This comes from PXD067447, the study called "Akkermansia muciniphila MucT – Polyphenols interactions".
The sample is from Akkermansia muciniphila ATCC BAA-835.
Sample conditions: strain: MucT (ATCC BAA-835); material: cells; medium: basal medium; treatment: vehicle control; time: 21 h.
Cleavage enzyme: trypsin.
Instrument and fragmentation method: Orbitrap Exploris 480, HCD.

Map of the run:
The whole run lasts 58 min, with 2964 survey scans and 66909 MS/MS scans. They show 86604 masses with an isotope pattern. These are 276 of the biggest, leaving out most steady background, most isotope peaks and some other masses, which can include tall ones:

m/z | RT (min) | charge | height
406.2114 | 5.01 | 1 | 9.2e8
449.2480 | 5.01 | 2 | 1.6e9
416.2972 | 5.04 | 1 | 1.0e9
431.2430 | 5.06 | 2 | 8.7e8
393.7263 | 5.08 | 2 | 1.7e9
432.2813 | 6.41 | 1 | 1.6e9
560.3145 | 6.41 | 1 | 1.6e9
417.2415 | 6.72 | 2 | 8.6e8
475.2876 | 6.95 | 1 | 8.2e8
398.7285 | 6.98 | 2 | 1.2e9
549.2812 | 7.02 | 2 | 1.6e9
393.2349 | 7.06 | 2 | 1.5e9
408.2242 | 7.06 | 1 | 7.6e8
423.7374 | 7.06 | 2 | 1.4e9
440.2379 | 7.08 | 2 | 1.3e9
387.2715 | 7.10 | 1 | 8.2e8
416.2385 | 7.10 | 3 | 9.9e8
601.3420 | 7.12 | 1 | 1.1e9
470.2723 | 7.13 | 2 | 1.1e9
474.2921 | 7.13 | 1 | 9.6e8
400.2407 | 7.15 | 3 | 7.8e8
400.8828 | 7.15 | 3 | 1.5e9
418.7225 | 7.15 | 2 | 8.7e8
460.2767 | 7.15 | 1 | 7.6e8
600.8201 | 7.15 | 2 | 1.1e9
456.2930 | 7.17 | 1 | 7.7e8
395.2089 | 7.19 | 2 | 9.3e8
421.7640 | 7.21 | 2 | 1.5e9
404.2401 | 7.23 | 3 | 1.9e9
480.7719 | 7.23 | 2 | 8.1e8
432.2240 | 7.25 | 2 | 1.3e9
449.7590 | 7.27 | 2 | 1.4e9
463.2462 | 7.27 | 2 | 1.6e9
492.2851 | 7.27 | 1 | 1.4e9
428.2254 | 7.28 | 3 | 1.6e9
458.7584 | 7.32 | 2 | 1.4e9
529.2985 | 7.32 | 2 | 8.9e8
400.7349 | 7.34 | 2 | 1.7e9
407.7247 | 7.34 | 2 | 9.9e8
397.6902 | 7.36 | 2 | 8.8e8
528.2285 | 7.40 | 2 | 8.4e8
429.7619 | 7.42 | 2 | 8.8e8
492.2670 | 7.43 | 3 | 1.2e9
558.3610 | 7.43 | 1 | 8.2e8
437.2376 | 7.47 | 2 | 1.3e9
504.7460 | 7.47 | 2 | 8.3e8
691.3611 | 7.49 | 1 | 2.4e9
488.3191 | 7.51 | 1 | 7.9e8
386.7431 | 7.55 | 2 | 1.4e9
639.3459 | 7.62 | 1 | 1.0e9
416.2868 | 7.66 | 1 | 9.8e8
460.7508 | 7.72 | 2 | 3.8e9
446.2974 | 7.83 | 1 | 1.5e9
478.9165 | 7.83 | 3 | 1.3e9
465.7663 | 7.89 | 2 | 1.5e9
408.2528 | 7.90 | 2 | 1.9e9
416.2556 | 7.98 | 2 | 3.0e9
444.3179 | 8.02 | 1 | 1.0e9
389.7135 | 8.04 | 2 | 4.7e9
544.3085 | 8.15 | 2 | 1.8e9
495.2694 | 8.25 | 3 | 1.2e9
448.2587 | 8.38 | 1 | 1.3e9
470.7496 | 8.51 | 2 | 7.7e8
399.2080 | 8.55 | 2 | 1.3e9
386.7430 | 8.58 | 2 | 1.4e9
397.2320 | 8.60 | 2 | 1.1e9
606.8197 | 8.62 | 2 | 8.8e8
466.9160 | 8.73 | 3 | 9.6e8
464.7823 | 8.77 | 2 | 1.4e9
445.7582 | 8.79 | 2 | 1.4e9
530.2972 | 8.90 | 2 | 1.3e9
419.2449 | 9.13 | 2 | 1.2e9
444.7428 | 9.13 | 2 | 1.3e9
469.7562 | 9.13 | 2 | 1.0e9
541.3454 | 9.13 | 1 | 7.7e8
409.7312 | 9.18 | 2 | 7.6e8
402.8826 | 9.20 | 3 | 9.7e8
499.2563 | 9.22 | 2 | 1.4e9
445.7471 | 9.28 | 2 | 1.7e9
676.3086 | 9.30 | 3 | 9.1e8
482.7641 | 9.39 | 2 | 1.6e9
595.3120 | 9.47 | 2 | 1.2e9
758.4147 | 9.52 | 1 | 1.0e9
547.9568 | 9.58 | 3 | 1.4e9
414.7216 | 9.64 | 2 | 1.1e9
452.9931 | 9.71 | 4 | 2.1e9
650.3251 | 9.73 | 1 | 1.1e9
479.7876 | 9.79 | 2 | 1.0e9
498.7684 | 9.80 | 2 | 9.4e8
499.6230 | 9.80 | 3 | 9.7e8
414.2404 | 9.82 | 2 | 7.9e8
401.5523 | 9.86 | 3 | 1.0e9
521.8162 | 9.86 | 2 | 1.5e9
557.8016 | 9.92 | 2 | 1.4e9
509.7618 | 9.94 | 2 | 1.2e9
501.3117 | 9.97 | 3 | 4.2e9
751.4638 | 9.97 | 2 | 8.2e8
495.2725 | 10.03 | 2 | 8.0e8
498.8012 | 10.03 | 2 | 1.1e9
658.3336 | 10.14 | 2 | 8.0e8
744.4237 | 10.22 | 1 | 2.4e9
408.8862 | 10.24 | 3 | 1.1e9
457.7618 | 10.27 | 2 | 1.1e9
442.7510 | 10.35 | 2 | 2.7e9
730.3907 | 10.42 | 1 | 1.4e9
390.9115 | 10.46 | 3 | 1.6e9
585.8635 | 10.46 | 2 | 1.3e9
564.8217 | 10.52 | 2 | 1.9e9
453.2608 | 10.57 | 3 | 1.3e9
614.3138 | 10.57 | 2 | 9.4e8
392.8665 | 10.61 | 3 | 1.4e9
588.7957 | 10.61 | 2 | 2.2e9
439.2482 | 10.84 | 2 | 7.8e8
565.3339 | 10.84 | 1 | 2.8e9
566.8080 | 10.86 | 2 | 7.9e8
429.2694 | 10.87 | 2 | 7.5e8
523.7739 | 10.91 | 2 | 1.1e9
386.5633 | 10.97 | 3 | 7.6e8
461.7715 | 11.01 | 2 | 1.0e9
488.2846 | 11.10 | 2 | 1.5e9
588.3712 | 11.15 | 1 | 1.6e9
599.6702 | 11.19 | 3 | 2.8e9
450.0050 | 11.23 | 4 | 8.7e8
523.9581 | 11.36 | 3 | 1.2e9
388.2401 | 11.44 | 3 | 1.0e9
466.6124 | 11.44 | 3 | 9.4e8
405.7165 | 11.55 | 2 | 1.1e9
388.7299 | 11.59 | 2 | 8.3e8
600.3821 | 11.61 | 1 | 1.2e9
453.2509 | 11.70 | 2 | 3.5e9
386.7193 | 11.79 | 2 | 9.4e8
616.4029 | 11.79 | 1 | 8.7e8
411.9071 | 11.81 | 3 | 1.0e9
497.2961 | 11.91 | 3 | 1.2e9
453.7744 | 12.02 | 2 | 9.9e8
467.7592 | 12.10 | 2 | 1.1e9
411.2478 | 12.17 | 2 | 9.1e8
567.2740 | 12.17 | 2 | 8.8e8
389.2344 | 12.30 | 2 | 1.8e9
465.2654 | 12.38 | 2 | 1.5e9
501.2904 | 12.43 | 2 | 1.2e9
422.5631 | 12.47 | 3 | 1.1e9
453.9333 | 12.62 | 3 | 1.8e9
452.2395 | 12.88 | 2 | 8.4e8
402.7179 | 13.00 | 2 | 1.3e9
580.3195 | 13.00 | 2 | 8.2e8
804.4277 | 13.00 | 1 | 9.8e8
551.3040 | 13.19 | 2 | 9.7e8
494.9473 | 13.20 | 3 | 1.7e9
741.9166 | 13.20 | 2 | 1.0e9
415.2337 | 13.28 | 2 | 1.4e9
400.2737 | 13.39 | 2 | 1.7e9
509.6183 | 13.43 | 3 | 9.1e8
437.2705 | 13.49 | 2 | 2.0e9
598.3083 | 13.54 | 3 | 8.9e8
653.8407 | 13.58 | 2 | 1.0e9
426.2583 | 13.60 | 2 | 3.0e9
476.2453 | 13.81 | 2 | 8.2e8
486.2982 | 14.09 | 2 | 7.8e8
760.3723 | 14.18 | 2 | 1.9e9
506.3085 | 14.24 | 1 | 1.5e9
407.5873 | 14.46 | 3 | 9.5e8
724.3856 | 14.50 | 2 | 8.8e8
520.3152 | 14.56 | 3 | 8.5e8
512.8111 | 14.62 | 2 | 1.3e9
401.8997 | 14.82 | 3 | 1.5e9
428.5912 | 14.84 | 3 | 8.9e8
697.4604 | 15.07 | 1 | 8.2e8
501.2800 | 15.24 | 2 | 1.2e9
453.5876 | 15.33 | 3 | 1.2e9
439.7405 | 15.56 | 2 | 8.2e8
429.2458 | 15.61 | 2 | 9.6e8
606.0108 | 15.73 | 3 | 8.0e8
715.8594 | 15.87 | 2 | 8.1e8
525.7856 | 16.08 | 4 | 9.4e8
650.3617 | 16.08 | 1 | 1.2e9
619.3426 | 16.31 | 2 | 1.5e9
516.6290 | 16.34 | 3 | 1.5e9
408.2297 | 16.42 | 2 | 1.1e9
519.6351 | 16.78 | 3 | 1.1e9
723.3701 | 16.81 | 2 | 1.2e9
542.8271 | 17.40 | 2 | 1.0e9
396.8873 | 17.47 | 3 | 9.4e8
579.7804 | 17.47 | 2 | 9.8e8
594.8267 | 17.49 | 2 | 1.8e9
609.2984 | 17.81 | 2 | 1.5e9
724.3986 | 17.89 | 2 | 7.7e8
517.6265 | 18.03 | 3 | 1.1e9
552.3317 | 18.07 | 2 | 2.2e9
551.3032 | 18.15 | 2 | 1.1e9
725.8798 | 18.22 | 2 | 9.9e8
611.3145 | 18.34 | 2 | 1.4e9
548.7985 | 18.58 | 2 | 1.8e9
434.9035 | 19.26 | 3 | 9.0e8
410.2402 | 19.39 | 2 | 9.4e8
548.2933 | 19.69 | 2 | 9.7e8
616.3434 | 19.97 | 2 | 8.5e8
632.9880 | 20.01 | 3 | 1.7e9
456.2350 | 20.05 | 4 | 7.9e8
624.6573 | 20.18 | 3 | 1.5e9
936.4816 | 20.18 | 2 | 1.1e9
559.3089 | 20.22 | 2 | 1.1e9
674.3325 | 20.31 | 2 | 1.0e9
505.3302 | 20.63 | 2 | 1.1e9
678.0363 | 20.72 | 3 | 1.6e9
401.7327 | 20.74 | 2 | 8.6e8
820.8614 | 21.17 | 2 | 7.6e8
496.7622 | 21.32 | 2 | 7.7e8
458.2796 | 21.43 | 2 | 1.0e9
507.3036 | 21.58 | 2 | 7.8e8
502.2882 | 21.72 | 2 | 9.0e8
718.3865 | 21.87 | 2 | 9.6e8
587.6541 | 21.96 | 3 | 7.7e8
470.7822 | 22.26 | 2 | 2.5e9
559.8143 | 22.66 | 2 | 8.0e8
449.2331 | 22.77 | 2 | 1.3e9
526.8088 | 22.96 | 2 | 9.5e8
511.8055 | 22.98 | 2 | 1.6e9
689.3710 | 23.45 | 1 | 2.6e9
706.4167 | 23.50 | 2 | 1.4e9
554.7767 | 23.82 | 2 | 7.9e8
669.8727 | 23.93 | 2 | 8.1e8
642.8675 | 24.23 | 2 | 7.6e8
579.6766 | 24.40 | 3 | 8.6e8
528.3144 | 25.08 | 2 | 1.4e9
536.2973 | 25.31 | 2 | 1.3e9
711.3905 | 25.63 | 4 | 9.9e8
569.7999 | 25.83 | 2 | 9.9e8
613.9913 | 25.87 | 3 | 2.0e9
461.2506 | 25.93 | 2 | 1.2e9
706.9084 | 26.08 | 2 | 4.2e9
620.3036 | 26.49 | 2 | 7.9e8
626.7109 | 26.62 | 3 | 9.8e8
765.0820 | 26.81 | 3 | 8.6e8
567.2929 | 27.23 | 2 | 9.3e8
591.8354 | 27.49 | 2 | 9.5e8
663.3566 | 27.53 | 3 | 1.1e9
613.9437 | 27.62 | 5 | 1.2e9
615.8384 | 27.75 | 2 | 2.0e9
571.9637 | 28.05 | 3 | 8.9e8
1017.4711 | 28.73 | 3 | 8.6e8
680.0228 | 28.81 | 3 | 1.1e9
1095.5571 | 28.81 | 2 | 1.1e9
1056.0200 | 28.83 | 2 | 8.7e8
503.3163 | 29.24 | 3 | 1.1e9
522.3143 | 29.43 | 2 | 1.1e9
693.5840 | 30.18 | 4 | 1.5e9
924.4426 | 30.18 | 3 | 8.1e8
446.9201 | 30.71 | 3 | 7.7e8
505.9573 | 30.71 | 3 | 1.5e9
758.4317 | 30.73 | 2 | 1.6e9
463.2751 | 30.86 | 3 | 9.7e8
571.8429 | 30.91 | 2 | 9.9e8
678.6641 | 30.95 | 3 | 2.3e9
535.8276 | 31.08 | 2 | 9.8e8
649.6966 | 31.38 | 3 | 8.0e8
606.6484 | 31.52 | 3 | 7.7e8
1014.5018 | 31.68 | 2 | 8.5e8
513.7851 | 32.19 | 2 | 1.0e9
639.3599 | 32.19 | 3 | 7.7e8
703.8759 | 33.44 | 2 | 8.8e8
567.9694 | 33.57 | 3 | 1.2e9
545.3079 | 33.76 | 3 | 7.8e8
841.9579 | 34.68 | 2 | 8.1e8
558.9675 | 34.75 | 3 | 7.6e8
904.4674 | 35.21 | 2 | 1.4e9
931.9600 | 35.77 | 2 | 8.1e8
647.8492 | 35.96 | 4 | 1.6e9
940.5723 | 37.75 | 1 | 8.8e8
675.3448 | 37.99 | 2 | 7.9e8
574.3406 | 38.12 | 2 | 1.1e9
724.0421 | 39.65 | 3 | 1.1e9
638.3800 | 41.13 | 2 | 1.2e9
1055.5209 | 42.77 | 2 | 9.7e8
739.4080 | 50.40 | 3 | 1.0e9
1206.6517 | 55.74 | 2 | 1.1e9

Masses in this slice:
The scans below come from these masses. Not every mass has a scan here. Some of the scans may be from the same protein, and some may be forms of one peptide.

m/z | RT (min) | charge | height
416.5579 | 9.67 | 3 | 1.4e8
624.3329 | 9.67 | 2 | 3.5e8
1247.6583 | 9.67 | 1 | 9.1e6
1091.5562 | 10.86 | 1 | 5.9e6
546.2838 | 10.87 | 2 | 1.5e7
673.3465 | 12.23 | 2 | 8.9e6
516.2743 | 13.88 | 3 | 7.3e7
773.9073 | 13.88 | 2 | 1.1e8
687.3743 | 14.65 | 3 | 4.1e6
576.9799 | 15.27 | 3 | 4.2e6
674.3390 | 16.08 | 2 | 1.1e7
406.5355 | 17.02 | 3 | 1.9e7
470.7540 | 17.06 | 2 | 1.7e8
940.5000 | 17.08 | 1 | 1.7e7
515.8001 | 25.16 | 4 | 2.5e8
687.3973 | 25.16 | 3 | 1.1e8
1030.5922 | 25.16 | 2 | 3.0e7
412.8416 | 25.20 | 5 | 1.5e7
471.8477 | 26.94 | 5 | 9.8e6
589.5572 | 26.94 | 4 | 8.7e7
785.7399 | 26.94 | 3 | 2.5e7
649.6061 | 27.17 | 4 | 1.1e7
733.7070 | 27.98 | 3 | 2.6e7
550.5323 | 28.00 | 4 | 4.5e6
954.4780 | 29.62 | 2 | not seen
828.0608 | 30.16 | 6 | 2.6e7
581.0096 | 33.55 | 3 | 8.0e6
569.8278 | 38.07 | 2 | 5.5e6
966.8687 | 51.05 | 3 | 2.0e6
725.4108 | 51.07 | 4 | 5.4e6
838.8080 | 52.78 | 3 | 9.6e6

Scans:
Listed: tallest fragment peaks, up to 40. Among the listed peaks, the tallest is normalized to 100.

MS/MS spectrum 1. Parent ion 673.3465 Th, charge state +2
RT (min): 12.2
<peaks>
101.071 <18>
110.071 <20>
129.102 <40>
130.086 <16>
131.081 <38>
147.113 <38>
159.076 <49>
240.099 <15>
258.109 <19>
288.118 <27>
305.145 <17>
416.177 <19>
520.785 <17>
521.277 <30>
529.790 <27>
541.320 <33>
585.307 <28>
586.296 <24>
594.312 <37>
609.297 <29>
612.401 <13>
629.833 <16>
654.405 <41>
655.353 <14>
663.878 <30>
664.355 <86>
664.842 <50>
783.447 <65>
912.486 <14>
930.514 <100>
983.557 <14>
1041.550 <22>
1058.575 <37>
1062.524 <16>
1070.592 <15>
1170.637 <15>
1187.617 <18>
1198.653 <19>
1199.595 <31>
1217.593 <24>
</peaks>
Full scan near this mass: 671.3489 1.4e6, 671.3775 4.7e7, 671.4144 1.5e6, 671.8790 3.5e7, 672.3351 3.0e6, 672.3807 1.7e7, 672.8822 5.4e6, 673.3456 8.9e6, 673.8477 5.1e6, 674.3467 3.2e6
Explained peaks:
y1 147.113
y4 541.320
y5 654.405
y6 783.447
y7 930.514
y8 1058.575
y8(2+) 529.790
y9 1187.617
y9(2+) 594.312
y10(2+) 629.833
b2 159.076
b3 288.118
b4 416.177
b9 1062.524
y1-H2O 129.102
y1-NH3 130.086
y8-NH3 1041.550
y8-H2O(2+) 520.785
y8-NH3(2+) 521.277
y9-H2O(2+) 585.307
a2 131.081
internal EQ-H2O 240.099
internal EQ 258.109
imm. Q 101.071
imm. H 110.071
Plausible peptides:
* SAEQFEIRTHK	99%

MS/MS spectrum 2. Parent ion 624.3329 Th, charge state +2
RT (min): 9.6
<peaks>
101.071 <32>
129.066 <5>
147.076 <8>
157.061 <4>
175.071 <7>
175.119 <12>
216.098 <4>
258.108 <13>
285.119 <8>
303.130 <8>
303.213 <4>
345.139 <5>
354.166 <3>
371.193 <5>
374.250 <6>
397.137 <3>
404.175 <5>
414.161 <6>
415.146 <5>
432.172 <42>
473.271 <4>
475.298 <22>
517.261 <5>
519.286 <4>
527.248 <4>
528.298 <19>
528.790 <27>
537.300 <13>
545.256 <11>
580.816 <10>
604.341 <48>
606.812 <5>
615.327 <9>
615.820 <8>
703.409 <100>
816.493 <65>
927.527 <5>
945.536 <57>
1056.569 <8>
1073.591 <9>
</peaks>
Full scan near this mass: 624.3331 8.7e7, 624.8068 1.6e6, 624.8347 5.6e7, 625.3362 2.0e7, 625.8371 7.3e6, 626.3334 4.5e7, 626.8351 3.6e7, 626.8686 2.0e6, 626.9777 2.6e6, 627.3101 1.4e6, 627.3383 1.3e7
Explained peaks:
y1 175.119
y2 303.213
y3 374.250
y4 475.298
y5 604.341
y6 703.409
y7 816.493
y8 945.536
y8(2+) 473.271
y9 1073.591
y9(2+) 537.300
y10(2+) 580.816
b2 175.071
b3 303.130
b4 432.172
b5 545.256
y8-H2O 927.527
y9-NH3 1056.569
y9-H2O(2+) 528.298
y9-NH3(2+) 528.790
b2-H2O 157.061
b3-H2O 285.119
b4-H2O 414.161
b4-NH3 415.146
b5-H2O 527.248
a2 147.076
a4 404.175
a5 517.261
prec-H2O(2+) 615.327
prec-NH3(2+) 615.820
internal SQ 216.098
internal QE 258.108
internal SQE 345.139
internal QEI 371.193
imm. Q 101.071
Plausible peptides:
* SSQEIVETAKR	99%

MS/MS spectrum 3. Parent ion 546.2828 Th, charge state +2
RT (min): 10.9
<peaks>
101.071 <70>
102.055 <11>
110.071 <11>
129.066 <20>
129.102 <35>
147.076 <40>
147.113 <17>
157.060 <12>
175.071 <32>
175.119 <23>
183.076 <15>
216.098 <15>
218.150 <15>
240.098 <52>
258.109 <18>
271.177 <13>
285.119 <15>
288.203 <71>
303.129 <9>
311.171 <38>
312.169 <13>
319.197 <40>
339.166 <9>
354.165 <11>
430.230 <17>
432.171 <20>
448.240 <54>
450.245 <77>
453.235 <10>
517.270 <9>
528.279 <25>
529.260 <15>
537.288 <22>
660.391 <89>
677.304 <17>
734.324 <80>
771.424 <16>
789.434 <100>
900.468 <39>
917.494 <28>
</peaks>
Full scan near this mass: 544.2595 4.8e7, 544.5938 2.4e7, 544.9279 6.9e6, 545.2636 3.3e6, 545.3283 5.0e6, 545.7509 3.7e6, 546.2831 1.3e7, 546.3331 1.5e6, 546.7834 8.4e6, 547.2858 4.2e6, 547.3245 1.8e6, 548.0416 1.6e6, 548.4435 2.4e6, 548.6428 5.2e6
Compared with scan 2, the neutral mass is about 156.10 Da lighter. Recurring here: scan 2's b2, b3 and b4. Shifted by that mass: scan 2's y2 to 147.113 (y1 here), y3 to 218.150 (y2 here), y4 to 319.197 (y3 here), y5 to 448.240 (y4 here), y7 to 660.391 (y6 here).
Explained peaks:
y1 147.113
y2 218.150
y3 319.197
y4 448.240
y6 660.391
y7 789.434
y8 917.494
b2 175.071
b3 303.129
b4 432.171
y1-H2O 129.102
y4-H2O 430.230
y7-H2O 771.424
y8-NH3 900.468
y8-H2O(2+) 450.245
b2-H2O 157.060
b3-H2O 285.119
a2 147.076
internal SQ 216.098
internal QE-H2O 240.098
internal QE 258.109
imm. Q 101.071
imm. E 102.055
Plausible peptides:
* SSQEIVETAK	99%

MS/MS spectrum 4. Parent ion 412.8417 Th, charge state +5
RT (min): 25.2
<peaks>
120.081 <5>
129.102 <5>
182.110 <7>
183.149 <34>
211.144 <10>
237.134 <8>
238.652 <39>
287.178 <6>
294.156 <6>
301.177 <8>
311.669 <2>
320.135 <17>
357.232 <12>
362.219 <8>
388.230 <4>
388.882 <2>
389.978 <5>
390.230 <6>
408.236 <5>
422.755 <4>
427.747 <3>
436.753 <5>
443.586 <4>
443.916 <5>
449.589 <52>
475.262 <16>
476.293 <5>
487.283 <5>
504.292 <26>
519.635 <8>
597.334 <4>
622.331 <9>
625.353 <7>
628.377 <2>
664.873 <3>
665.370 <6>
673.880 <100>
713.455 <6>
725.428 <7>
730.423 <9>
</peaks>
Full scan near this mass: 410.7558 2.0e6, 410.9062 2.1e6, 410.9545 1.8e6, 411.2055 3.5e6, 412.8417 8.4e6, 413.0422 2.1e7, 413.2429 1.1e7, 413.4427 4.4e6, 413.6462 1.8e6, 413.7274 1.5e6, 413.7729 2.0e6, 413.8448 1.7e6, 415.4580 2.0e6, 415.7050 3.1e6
Explained peaks:
y3 388.230
y4 475.262
y5 622.331
y5(2+) 311.669
y10(2+) 625.353
y11(2+) 673.880
y11(3+) 449.589
y12(2+) 730.423
y12(3+) 487.283
y13(3+) 519.635
b2 237.134
b3 294.156
b5 504.292
b6(2+) 301.177
y11-H2O(2+) 664.873
y11-NH3(2+) 665.370
internal PI-CO 183.149
internal PI 211.144
internal PTRIE 597.334
internal PTRIEK 725.428
imm. F 120.081
Plausible peptides:
* VHGPIPLPTRIEKFSVNR	99%

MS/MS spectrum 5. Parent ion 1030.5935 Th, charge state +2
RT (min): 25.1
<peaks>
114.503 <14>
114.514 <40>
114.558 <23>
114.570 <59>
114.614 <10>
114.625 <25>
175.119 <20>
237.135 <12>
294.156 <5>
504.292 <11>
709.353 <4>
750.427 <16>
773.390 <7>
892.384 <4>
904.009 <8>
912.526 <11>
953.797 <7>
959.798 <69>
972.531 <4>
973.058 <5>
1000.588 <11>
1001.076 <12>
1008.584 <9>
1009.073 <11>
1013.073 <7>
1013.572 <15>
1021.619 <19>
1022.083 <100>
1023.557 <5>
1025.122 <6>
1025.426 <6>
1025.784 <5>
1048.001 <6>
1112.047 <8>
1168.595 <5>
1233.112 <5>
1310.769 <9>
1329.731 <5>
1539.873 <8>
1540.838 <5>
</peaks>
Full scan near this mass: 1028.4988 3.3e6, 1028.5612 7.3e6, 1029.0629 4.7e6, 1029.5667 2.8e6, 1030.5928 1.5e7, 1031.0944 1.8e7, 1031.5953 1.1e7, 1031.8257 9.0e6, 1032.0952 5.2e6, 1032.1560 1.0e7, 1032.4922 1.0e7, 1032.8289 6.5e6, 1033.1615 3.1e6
The same neutral mass as scan 4, at another charge and at about the same time. The peaks in common include scan 4's b2, b3 and b5.
Explained peaks:
y1 175.119
y6 750.427
b2 237.135
b3 294.156
b5 504.292
b9 912.526
b12 1310.769
y11-NH3 1329.731
y13-NH3 1539.873
y16-NH3(2+) 904.009
prec-NH3(2+) 1022.083
Plausible peptides:
* VHGPIPLPTRIEKFSVNR	90%

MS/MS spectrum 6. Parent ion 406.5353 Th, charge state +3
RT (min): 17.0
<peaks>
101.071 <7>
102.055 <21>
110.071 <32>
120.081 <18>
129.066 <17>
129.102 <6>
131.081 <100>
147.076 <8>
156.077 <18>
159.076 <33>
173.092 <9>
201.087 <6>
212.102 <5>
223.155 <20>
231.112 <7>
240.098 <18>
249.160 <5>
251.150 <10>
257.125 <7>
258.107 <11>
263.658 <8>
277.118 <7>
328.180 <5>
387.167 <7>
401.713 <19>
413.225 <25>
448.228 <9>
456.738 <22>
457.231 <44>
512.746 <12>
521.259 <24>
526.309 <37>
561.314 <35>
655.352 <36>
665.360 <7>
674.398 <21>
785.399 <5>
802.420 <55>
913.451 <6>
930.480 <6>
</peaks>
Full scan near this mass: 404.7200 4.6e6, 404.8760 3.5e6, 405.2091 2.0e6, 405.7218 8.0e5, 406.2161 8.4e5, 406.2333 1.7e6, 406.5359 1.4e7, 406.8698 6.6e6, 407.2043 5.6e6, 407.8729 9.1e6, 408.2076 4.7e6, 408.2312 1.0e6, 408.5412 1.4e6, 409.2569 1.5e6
Relative to scan 1, the neutral mass is about 128.09 Da lighter. Shared peaks include that scan's b2. Moved by the same mass: scan 1's y4 to 413.225 (y3 here), y5 to 526.309 (y4 here), y6 to 655.352 (y5 here), y7 to 802.420 (y6 here), y8 to 930.480 (y7 here).
Explained peaks:
y1 156.077
y2 257.125
y2(2+) 129.066
y3 413.225
y4 526.309
y4(2+) 263.658
y5 655.352
y5(2+) 328.180
y6 802.420
y6(2+) 401.713
y7 930.480
b2 159.076
y6-NH3 785.399
y7-NH3 913.451
y7-H2O(2+) 456.738
y7-NH3(2+) 457.231
y8-H2O(2+) 521.259
a2 131.081
internal AE-CO 173.092
internal AE 201.087
internal EQ-H2O 240.098
internal EQ 258.107
internal FE 277.118
imm. Q 101.071
imm. E 102.055
imm. H 110.071
imm. F 120.081
Plausible peptides:
* SAEQFEIRTH	99%

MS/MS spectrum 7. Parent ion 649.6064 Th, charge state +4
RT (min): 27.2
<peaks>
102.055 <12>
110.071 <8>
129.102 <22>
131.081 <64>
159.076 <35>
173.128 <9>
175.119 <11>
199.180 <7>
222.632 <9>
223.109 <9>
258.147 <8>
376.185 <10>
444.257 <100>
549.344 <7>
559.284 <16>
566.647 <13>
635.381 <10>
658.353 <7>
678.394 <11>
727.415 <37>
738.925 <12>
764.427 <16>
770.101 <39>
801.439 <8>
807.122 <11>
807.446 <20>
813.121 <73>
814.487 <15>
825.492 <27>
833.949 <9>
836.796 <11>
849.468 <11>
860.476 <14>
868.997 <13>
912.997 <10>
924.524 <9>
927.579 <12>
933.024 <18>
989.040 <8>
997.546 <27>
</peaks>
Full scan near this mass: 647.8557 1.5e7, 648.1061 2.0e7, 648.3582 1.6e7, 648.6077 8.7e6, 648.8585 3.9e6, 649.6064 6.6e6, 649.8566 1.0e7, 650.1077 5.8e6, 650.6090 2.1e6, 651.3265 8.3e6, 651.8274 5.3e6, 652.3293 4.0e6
Explained peaks:
y1 175.119
y4 444.257
y4(2+) 222.632
y5 559.284
y6 658.353
y16(3+) 635.381
y17(3+) 678.394
y18(3+) 727.415
y19(3+) 770.101
y20(3+) 813.121
y21(3+) 836.796
b2 159.076
b15(2+) 912.997
a2 131.081
imm. E 102.055
imm. H 110.071
Plausible peptides:
* SAEQFEIRTHKRLLDIVDPTAR	99%

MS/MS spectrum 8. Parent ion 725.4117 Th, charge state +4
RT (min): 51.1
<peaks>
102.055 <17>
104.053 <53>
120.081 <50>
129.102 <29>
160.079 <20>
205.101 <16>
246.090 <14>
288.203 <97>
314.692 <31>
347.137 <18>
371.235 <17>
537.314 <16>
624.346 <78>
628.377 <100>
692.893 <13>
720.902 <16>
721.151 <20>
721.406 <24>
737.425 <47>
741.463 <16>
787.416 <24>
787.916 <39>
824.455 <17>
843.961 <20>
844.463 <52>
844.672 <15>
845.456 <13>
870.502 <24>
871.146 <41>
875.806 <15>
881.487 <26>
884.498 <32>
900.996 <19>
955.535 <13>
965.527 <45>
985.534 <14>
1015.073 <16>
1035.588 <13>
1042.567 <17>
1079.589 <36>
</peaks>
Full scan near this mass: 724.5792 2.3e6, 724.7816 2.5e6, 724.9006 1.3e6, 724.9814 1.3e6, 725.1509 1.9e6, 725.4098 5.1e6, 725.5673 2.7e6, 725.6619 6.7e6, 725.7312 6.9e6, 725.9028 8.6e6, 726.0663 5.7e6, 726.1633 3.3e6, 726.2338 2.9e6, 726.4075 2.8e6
Explained peaks:
y2 288.203
y5 628.377
y5(2+) 314.692
y6 741.463
y6(2+) 371.235
y7 870.502
b2 246.090
b3 347.137
b15(2+) 881.487
b17(2+) 965.527
b18(2+) 1015.073
b19(2+) 1079.589
b23(3+) 871.146
prec-H2O(4+) 720.902
prec-NH3(4+) 721.151
imm. E 102.055
imm. M 104.053
prec-NH3(4+) M+1 721.406
Plausible peptides:
* MNTLEKLYLALRDLSPAVELPKDLR	90%

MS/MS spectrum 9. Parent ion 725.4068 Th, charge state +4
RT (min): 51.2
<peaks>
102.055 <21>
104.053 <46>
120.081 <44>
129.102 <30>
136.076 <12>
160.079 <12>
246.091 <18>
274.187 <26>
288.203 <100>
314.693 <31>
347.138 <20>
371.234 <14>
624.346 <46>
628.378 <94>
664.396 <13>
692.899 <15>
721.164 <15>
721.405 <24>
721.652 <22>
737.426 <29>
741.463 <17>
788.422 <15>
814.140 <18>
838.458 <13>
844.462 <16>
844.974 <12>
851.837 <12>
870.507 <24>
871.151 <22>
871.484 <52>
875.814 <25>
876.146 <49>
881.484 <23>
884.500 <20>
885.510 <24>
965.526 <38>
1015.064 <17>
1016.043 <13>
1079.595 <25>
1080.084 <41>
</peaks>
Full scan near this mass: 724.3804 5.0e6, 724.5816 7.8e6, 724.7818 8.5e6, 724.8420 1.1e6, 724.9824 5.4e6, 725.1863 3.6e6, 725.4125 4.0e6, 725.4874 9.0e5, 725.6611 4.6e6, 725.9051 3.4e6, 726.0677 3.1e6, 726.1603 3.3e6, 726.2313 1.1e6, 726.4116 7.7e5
Same precursor as scan 8 and at about the same time. The peaks in common include scan 8's b18(2+), b23(3+), y2, y5, y5(2+), y6, y6(2+) and y7.
Explained peaks:
y2 288.203
y5 628.378
y5(2+) 314.693
y6 741.463
y6(2+) 371.234
y7 870.507
b2 246.091
b3 347.138
b15(2+) 881.484
b17(2+) 965.526
b18(2+) 1015.064
b23(3+) 871.151
imm. E 102.055
imm. M 104.053
imm. Y 136.076
b23(3+) M+1 871.484
Plausible peptides:
* MNTLEKLYLALRDLSPAVELPKDLR	90%

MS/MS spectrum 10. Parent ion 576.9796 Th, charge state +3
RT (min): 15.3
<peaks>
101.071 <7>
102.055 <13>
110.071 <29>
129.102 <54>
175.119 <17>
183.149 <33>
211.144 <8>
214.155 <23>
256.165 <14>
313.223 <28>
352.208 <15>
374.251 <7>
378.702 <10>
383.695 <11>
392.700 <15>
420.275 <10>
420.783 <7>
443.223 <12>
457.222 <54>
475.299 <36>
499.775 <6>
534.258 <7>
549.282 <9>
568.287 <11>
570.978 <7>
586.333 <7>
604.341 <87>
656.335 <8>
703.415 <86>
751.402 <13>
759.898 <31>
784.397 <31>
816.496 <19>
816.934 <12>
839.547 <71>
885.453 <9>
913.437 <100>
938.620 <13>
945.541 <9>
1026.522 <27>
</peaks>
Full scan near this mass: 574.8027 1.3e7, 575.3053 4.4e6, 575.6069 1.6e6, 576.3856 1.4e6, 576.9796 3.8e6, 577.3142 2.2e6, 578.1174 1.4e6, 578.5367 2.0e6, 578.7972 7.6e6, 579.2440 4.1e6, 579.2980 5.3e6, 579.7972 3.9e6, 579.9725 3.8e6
Relative to scan 2, the neutral mass is about 481.27 Da heavier. Recurring here: that scan's y1, y3, y4, y5, y6, y7 and y8. Moved by the same mass: scan 2's b2 to 656.335 (b6 here), b3 to 784.397 (b7 here), b4 to 913.437 (b8 here), b5 to 1026.522 (b9 here).
Explained peaks:
y1 175.119
y3 374.251
y4 475.299
y5 604.341
y6 703.415
y6(2+) 352.208
y7 816.496
y8 945.541
y13(2+) 759.898
b2 211.144
b6 656.335
b7 784.397
b7(2+) 392.700
b8 913.437
b8(2+) 457.222
b9 1026.522
y5-H2O 586.333
b7-H2O(2+) 383.695
a2 183.149
prec-H2O(3+) 570.978
imm. Q 101.071
imm. E 102.055
Plausible peptides:
* (+26)-AIDRSSQEIVETAKR	85%
* something unlisted	15%

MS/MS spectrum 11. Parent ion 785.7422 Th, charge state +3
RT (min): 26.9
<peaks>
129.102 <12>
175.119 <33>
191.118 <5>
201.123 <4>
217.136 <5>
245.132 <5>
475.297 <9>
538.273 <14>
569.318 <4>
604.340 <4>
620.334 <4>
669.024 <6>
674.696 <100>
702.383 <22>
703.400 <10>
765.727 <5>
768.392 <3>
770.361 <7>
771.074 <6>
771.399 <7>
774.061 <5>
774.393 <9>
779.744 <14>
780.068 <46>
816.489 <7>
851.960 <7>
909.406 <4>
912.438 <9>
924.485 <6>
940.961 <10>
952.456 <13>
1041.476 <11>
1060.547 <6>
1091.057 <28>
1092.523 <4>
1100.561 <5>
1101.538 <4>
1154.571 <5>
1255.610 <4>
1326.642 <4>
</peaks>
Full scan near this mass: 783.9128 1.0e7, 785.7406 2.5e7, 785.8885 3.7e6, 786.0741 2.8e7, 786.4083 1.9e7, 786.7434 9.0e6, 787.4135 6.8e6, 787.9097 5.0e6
Compared with scan 2, the neutral mass is about 1107.55 Da heavier. The peaks in common include that scan's y1, y4, y5, y6 and y7.
Explained peaks:
y1 175.119
y4 475.297
y5 604.340
y6 703.400
y7 816.489
y12(2+) 702.383
y15(2+) 851.960
y17(3+) 674.696
b8 952.456
b13(2+) 770.361
b16(2+) 940.961
b19(2+) 1091.057
y18-NH3(2+) 1060.547
a2 191.118
prec-H2O(3+) 779.744
prec-NH3(3+) 780.068
Plausible peptides:
* AFDYRAIDRSSQEIVETAKR	90%

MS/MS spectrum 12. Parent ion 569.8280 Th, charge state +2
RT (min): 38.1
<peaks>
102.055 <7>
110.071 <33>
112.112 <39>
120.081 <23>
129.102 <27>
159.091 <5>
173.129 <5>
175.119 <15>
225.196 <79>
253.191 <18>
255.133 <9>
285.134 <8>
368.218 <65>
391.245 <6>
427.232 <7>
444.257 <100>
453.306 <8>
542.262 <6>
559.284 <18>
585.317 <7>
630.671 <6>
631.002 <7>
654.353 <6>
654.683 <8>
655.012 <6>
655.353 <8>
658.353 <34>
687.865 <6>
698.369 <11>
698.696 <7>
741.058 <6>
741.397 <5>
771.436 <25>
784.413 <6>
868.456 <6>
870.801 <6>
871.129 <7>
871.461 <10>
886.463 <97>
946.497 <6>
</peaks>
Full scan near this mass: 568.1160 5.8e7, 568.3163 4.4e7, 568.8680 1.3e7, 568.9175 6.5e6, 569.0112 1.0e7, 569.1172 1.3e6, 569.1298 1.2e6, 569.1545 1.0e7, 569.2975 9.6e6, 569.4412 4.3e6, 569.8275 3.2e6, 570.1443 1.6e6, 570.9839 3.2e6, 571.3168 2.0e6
Against scan 7, the neutral mass is about 1456.76 Da lighter. The peaks in common include that scan's y1, y4, y5 and y6.
Explained peaks:
y1 175.119
y4 444.257
y5 559.284
y6 658.353
y7 771.436
y8 886.463
b2 253.191
b3 368.218
y4-NH3 427.232
y5-NH3 542.262
y8-H2O 868.456
a1 112.112
a2 225.196
Plausible peptides:
* (+26)-LLDIVDPTAR	80%
* something unlisted	20%

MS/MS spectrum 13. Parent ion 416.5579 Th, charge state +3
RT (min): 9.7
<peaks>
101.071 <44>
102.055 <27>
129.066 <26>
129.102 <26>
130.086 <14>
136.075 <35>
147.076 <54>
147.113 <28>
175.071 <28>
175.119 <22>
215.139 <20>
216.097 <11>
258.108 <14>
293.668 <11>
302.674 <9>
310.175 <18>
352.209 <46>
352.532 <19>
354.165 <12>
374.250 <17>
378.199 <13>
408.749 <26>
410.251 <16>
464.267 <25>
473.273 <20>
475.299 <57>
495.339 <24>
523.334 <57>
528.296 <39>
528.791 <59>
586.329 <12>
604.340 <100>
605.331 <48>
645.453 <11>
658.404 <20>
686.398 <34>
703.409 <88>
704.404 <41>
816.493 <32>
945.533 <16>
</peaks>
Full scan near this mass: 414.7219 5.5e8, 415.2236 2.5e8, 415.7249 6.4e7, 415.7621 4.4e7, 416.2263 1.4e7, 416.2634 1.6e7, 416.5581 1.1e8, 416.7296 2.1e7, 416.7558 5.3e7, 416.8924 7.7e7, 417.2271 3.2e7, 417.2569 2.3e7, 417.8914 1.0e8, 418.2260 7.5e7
The same neutral mass as scan 2, in a different charge state and at about the same time. Shared peaks include scan 2's y1, y3, y4, y5, y6, y7, y8 and y8(2+).
Explained peaks:
y1 175.119
y3 374.250
y4 475.299
y5 604.340
y5(2+) 302.674
y6 703.409
y6(2+) 352.209
y7 816.493
y7(2+) 408.749
y8 945.533
y8(2+) 473.273
b2 175.071
y5-H2O 586.329
y5-H2O(2+) 293.668
y8-H2O(2+) 464.267
y9-H2O(2+) 528.296
y9-NH3(2+) 528.791
a2 147.076
internal SQ 216.097
internal QE 258.108
imm. Q 101.071
imm. E 102.055
Plausible peptides:
* SSQEIVETAKR	99%

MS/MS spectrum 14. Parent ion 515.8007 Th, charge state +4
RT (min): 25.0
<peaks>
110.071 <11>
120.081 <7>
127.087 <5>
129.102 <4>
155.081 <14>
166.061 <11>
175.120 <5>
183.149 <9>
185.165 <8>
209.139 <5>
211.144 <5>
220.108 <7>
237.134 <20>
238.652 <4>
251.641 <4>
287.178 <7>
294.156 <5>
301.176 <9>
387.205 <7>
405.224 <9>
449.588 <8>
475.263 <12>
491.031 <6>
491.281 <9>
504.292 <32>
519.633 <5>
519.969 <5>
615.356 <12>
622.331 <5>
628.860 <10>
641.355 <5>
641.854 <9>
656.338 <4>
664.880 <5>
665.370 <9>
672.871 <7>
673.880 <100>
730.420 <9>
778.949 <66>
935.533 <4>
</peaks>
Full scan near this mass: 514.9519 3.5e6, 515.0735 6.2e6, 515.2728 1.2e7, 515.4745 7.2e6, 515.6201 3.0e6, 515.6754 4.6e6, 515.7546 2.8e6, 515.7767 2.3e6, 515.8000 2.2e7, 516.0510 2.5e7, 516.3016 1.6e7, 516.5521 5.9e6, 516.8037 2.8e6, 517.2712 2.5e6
The same neutral mass as scan 5, at another charge and at about the same time. Recurring here: that scan's b2, b3, b5 and y1.
Explained peaks:
y1 175.120
y4 475.263
y5 622.331
y11(2+) 673.880
y11(3+) 449.588
y12(2+) 730.420
y13(2+) 778.949
y13(3+) 519.633
y17(4+) 491.031
b2 237.134
b3 294.156
b5 504.292
b6(2+) 301.176
y11-H2O(2+) 664.880
y11-NH3(2+) 665.370
a2 209.139
internal GP-CO 127.087
internal GP 155.081
internal PI-CO 183.149
internal PI 211.144
internal HGPI 405.224
imm. H 110.071
imm. F 120.081
y17(4+) M+1 491.281
y13(3+) M+1 519.969
Plausible peptides:
* VHGPIPLPTRIEKFSVNR	90%

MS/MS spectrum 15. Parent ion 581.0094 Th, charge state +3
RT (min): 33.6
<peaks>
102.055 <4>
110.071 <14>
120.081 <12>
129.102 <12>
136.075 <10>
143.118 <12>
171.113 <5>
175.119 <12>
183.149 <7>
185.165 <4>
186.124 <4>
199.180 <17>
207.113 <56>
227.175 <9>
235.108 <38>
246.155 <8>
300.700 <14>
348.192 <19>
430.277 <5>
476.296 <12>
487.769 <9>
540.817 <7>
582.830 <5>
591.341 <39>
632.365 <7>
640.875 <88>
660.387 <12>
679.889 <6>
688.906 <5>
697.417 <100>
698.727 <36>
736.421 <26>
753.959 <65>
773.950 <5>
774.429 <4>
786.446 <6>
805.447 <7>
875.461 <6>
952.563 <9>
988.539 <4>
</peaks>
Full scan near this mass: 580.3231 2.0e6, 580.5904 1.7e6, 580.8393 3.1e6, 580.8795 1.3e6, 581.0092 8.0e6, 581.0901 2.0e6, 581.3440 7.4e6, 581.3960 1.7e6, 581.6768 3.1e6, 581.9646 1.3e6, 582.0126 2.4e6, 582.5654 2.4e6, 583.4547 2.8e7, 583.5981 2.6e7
Explained peaks:
y1 175.119
y8(2+) 476.296
y9(2+) 540.817
y10(2+) 591.341
y11(2+) 640.875
y12(2+) 697.417
y13(2+) 753.959
b2 235.108
b3 348.192
y10-NH3(2+) 582.830
y11-NH3(2+) 632.365
y12-NH3(2+) 688.906
a2 207.113
internal GI-CO 143.118
internal GI 171.113
internal II-CO 199.180
internal II 227.175
imm. E 102.055
imm. H 110.071
imm. F 120.081
Plausible peptides:
* SFIIVTESGILHRLR	99%

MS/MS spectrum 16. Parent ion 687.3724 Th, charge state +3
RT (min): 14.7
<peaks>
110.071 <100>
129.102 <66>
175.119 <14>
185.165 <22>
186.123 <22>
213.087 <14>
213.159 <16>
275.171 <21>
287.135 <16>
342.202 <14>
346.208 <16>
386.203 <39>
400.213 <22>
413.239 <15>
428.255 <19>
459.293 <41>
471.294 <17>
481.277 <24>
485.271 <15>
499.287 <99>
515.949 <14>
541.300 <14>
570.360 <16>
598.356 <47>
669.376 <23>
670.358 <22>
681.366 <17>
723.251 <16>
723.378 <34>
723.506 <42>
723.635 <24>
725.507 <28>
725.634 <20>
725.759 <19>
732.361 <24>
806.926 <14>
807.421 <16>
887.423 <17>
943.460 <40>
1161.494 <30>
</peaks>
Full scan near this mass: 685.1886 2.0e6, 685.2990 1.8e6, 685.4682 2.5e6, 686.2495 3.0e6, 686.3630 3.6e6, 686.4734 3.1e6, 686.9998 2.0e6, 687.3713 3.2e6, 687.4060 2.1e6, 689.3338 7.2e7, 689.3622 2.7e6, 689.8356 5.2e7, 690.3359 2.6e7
Explained peaks:
y3 275.171
y9(2+) 481.277
b8 887.423
y1-H2O 129.102
prec-H2O(3+) 681.366
Plausible peptides:
* AIDRSSQEIVETAKRTGAK	60%
* something unlisted	40%

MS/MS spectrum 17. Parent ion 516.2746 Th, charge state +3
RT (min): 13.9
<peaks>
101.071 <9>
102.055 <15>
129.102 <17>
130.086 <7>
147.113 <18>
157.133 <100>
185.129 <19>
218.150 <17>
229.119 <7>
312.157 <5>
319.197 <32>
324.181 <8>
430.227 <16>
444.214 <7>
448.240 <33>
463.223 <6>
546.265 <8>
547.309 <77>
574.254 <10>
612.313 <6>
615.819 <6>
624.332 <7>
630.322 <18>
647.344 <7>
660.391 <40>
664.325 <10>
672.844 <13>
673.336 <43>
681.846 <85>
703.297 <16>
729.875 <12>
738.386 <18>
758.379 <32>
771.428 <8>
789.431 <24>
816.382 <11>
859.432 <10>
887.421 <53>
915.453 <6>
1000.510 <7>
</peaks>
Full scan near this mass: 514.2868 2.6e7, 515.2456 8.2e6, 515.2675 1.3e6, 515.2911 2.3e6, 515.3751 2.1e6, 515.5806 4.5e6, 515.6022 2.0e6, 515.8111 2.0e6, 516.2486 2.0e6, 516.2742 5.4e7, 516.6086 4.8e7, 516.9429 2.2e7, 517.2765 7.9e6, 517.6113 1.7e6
Against scan 3, the neutral mass is about 455.25 Da heavier. Recurring here: scan 3's y1, y2, y3, y4, y6 and y7. Shifted by that mass: that scan's b2 to 630.322 (b6 here), b3 to 758.379 (b7 here), b4 to 887.421 (b8 here).
Explained peaks:
y1 147.113
y2 218.150
y3 319.197
y4 448.240
y5 547.309
y6 660.391
y7 789.431
y11(2+) 624.332
y12(2+) 681.846
y13(2+) 738.386
b2 185.129
b6 630.322
b7 758.379
b8 887.421
b8(2+) 444.214
b9 1000.510
y1-H2O 129.102
y1-NH3 130.086
y4-H2O 430.227
y7-H2O 771.428
y11-NH3(2+) 615.819
y12-H2O(2+) 672.844
y12-NH3(2+) 673.336
y13-NH3(2+) 729.875
b6-H2O 612.313
a2 157.133
a8 859.432
internal ID 229.119
imm. Q 101.071
imm. E 102.055
Plausible peptides:
* AIDRSSQEIVETAK	99%

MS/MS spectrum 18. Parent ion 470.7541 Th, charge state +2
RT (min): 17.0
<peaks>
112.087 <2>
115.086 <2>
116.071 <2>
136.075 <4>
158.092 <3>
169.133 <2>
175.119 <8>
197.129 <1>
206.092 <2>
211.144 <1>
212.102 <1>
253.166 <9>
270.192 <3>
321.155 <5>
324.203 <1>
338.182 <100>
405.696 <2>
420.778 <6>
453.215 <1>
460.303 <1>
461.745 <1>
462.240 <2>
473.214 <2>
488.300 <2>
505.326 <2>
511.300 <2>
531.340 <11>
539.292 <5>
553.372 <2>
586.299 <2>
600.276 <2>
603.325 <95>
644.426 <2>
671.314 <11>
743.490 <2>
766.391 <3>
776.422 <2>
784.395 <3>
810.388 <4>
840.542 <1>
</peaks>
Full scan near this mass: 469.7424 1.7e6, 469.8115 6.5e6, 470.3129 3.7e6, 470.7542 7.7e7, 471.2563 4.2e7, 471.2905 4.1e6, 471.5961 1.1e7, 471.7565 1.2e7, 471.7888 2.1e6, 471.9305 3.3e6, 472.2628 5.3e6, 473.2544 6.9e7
Explained peaks:
y1 175.119
y2 338.182
y4 600.276
y5 671.314
b2 270.192
b4 488.300
b5 603.325
b6 766.391
y1-NH3 158.092
y2-NH3 321.155
y6-NH3 810.388
y6-NH3(2+) 405.696
b2-NH3 253.166
b3-NH3 324.203
b5-NH3 586.299
a4 460.303
prec-H2O(2+) 461.745
prec-NH3(2+) 462.240
imm. R-NH3 112.087
imm. Y 136.075
Plausible peptides:
* LRAFDYR	99%

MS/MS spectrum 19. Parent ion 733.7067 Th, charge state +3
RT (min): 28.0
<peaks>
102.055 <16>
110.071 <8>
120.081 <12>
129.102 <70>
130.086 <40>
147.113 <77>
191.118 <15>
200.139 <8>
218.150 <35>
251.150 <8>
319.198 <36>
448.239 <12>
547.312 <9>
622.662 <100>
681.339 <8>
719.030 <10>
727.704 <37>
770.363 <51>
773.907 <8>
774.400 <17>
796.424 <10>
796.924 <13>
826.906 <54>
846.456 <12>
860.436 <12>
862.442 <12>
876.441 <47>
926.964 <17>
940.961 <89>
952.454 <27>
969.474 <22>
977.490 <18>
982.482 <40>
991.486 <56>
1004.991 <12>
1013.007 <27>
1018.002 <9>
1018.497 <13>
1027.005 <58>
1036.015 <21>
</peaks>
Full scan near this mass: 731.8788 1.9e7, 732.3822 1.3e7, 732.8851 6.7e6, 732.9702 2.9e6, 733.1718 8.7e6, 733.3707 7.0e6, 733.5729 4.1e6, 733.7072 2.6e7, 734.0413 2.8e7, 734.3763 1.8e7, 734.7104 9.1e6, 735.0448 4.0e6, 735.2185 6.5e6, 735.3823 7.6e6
Compared with scan 11, the neutral mass is about 156.11 Da lighter. Recurring here: scan 11's b8, b13(2+) and b16(2+). Moved by the same mass, divided by the ion's charge: scan 11's y4 to 319.198 (y3 here), y5 to 448.239 (y4 here), y15(2+) to 773.907 (y14(2+) here), y17(3+) to 622.662 (y16(3+) here).
Explained peaks:
y1 147.113
y2 218.150
y3 319.198
y4 448.239
y5 547.312
y14(2+) 773.907
y16(3+) 622.662
b8 952.454
b13(2+) 770.363
b14(2+) 826.906
b15(2+) 876.441
b16(2+) 940.961
b17(2+) 991.486
b18(2+) 1027.005
y1-H2O 129.102
y1-NH3 130.086
y2-H2O 200.139
b17-H2O(2+) 982.482
b18-H2O(2+) 1018.002
b18-NH3(2+) 1018.497
a2 191.118
prec-H2O(3+) 727.704
imm. E 102.055
imm. F 120.081
Plausible peptides:
* AFDYRAIDRSSQEIVETAK	90%

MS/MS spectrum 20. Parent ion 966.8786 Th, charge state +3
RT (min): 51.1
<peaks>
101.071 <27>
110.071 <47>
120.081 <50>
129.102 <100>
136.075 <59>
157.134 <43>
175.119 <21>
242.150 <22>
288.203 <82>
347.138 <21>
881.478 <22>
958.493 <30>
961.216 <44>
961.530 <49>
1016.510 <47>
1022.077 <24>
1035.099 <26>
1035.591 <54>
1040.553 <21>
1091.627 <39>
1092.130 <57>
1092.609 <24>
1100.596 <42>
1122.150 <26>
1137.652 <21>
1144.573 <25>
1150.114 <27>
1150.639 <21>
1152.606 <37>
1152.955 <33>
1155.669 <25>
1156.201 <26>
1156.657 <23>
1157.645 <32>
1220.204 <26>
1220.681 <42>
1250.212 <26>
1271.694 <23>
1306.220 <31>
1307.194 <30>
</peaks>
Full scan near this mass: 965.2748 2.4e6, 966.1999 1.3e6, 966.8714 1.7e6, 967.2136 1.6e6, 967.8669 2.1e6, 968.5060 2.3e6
The same neutral mass as scan 8, at another charge and at about the same time. Shared peaks include scan 8's b3, b15(2+) and y2.
Explained peaks:
y1 175.119
y2 288.203
y10 1137.652
y18(2+) 1035.099
y19(2+) 1091.627
y20(2+) 1155.669
y21(2+) 1220.204
b3 347.138
b15(2+) 881.478
b23(2+) 1306.220
prec-NH3(3+) 961.216
imm. Y 136.075
y19(2+) M+1 1092.130
Plausible peptides:
* MNTLEKLYLALRDLSPAVELPKDLR	90%

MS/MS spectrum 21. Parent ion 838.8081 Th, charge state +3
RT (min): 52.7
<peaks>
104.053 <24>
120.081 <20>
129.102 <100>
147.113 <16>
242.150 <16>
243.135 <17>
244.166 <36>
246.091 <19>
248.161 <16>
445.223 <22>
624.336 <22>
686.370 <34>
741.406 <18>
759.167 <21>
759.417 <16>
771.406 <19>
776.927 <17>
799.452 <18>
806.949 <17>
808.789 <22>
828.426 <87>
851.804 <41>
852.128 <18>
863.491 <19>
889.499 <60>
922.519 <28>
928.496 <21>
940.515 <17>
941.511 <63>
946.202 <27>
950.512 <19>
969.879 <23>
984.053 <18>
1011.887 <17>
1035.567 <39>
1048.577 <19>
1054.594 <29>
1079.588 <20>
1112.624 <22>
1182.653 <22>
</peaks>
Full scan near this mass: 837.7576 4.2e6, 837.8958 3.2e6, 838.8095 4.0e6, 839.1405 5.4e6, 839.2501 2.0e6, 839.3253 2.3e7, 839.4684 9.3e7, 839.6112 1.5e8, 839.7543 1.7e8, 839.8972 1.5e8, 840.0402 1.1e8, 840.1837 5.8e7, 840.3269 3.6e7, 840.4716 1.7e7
Relative to scan 8, the neutral mass is about 384.22 Da lighter. Recurring here: scan 8's b2 and b19(2+). Shifted by that mass: that scan's y5 to 244.166 (y2 here).
Explained peaks:
y1 147.113
y2 244.166
b2 246.091
b19(2+) 1079.588
y1-H2O 129.102
imm. M 104.053
Plausible peptides:
* MNTLEKLYLALRDLSPAVELPK	60%
* something unlisted	40%

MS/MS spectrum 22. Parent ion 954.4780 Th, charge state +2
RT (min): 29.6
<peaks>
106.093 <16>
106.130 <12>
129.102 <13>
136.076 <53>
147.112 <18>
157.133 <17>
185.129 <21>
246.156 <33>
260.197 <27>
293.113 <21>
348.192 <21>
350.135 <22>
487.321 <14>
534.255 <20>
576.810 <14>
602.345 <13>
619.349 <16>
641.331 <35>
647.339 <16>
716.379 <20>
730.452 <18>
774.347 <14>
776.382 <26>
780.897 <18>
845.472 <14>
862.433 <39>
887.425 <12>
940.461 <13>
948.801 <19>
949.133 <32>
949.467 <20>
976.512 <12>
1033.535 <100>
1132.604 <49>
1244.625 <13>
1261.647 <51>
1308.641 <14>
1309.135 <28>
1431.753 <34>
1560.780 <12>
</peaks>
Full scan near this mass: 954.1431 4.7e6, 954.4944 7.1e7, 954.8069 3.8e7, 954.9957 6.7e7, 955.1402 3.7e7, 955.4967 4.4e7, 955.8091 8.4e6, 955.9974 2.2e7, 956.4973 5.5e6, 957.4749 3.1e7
Explained peaks: none
Plausible peptides: unassigned

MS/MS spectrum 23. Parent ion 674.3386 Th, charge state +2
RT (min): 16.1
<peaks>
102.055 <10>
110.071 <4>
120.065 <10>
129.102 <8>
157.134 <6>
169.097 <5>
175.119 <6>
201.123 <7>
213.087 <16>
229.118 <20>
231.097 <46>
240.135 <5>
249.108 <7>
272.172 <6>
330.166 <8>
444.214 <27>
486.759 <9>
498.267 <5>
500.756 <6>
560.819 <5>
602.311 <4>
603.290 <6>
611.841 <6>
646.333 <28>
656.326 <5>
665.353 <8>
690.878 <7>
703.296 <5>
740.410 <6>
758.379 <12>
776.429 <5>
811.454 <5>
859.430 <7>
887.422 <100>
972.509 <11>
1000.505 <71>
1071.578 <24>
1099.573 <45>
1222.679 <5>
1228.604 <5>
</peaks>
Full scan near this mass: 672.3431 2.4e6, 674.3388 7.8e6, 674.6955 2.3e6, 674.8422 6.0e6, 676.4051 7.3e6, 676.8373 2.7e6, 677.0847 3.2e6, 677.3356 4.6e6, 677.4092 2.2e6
Relative to scan 17, the neutral mass is about 199.14 Da lighter. Shared peaks include that scan's b7, b8, b8(2+) and b9. Shifted by that mass: scan 17's y4 to 249.108 (y2 here).
Explained peaks:
y1 120.065
y2 249.108
b7 758.379
b8 887.422
b8(2+) 444.214
b9 1000.505
b9(2+) 500.756
b10 1099.573
y1-H2O 102.055
y2-H2O 231.097
y3-H2O 330.166
a2 157.134
a8 859.430
a9 972.509
a10 1071.578
internal ID-CO 201.123
internal ID 229.118
Plausible peptides:
* AIDRSSQEIVET	85%
* something unlisted	15%

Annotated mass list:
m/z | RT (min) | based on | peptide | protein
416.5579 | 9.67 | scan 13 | SSQEIVETAKR | rpsJ
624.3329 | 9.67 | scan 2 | SSQEIVETAKR | rpsJ
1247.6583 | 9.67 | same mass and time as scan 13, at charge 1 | SSQEIVETAKR | rpsJ
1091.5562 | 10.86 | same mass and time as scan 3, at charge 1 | SSQEIVETAK | rpsJ
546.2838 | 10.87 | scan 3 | SSQEIVETAK | rpsJ
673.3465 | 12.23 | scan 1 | SAEQFEIRTHK | rpsJ
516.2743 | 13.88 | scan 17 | AIDRSSQEIVETAK | rpsJ
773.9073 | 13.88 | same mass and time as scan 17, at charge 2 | AIDRSSQEIVETAK | rpsJ
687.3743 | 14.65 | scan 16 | AIDRSSQEIVETAKRTGAK (uncertain) | rpsJ, if the peptide is right
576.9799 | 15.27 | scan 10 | (+26)-AIDRSSQEIVETAKR | rpsJ
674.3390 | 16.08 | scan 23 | AIDRSSQEIVET | rpsJ
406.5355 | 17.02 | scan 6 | SAEQFEIRTH | rpsJ
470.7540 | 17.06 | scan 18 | LRAFDYR | rpsJ
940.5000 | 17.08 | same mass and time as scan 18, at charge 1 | LRAFDYR | rpsJ
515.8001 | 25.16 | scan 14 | VHGPIPLPTRIEKFSVNR | rpsJ
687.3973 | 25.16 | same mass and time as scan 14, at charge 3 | VHGPIPLPTRIEKFSVNR | rpsJ
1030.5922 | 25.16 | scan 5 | VHGPIPLPTRIEKFSVNR | rpsJ
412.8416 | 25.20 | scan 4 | VHGPIPLPTRIEKFSVNR | rpsJ
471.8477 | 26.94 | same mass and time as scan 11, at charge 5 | AFDYRAIDRSSQEIVETAKR | rpsJ
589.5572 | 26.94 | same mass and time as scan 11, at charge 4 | AFDYRAIDRSSQEIVETAKR | rpsJ
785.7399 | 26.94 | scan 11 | AFDYRAIDRSSQEIVETAKR | rpsJ
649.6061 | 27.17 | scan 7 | SAEQFEIRTHKRLLDIVDPTAR | rpsJ
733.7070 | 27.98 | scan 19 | AFDYRAIDRSSQEIVETAK | rpsJ
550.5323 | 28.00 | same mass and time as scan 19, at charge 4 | AFDYRAIDRSSQEIVETAK | rpsJ
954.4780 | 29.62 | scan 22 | unlabelled | -
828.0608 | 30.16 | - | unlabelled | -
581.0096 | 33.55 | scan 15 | SFIIVTESGILHRLR | Quinolinate synthase (B2UPT0)
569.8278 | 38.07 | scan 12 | (+26)-LLDIVDPTAR (uncertain) | rpsJ, if the peptide is right
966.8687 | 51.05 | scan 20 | MNTLEKLYLALRDLSPAVELPKDLR | Quinolinate synthase (B2UPT0)
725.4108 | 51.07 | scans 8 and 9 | MNTLEKLYLALRDLSPAVELPKDLR | Quinolinate synthase (B2UPT0)
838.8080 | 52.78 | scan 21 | MNTLEKLYLALRDLSPAVELPK (uncertain) | Quinolinate synthase (B2UPT0), if the peptide is right

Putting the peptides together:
- Scans 1, 2, 3, 4, 5, 6, 7, 10, 11, 13, 14, 17, 18, 19 and 23: 12 peptides of Small ribosomal subunit protein uS10 (rpsJ, B2UMU1). These scans cover residues 10-31, 36-53 and 61-82 of its 102 residues. Scans 12 and 16 may belong here too.
- Scans 8, 9, 15 and 20: 2 peptides of Quinolinate synthase (Amuc_2150, B2UPT0). These scans cover residues 231-245 and 271-295 of its 311 residues. Scan 21 may belong here too.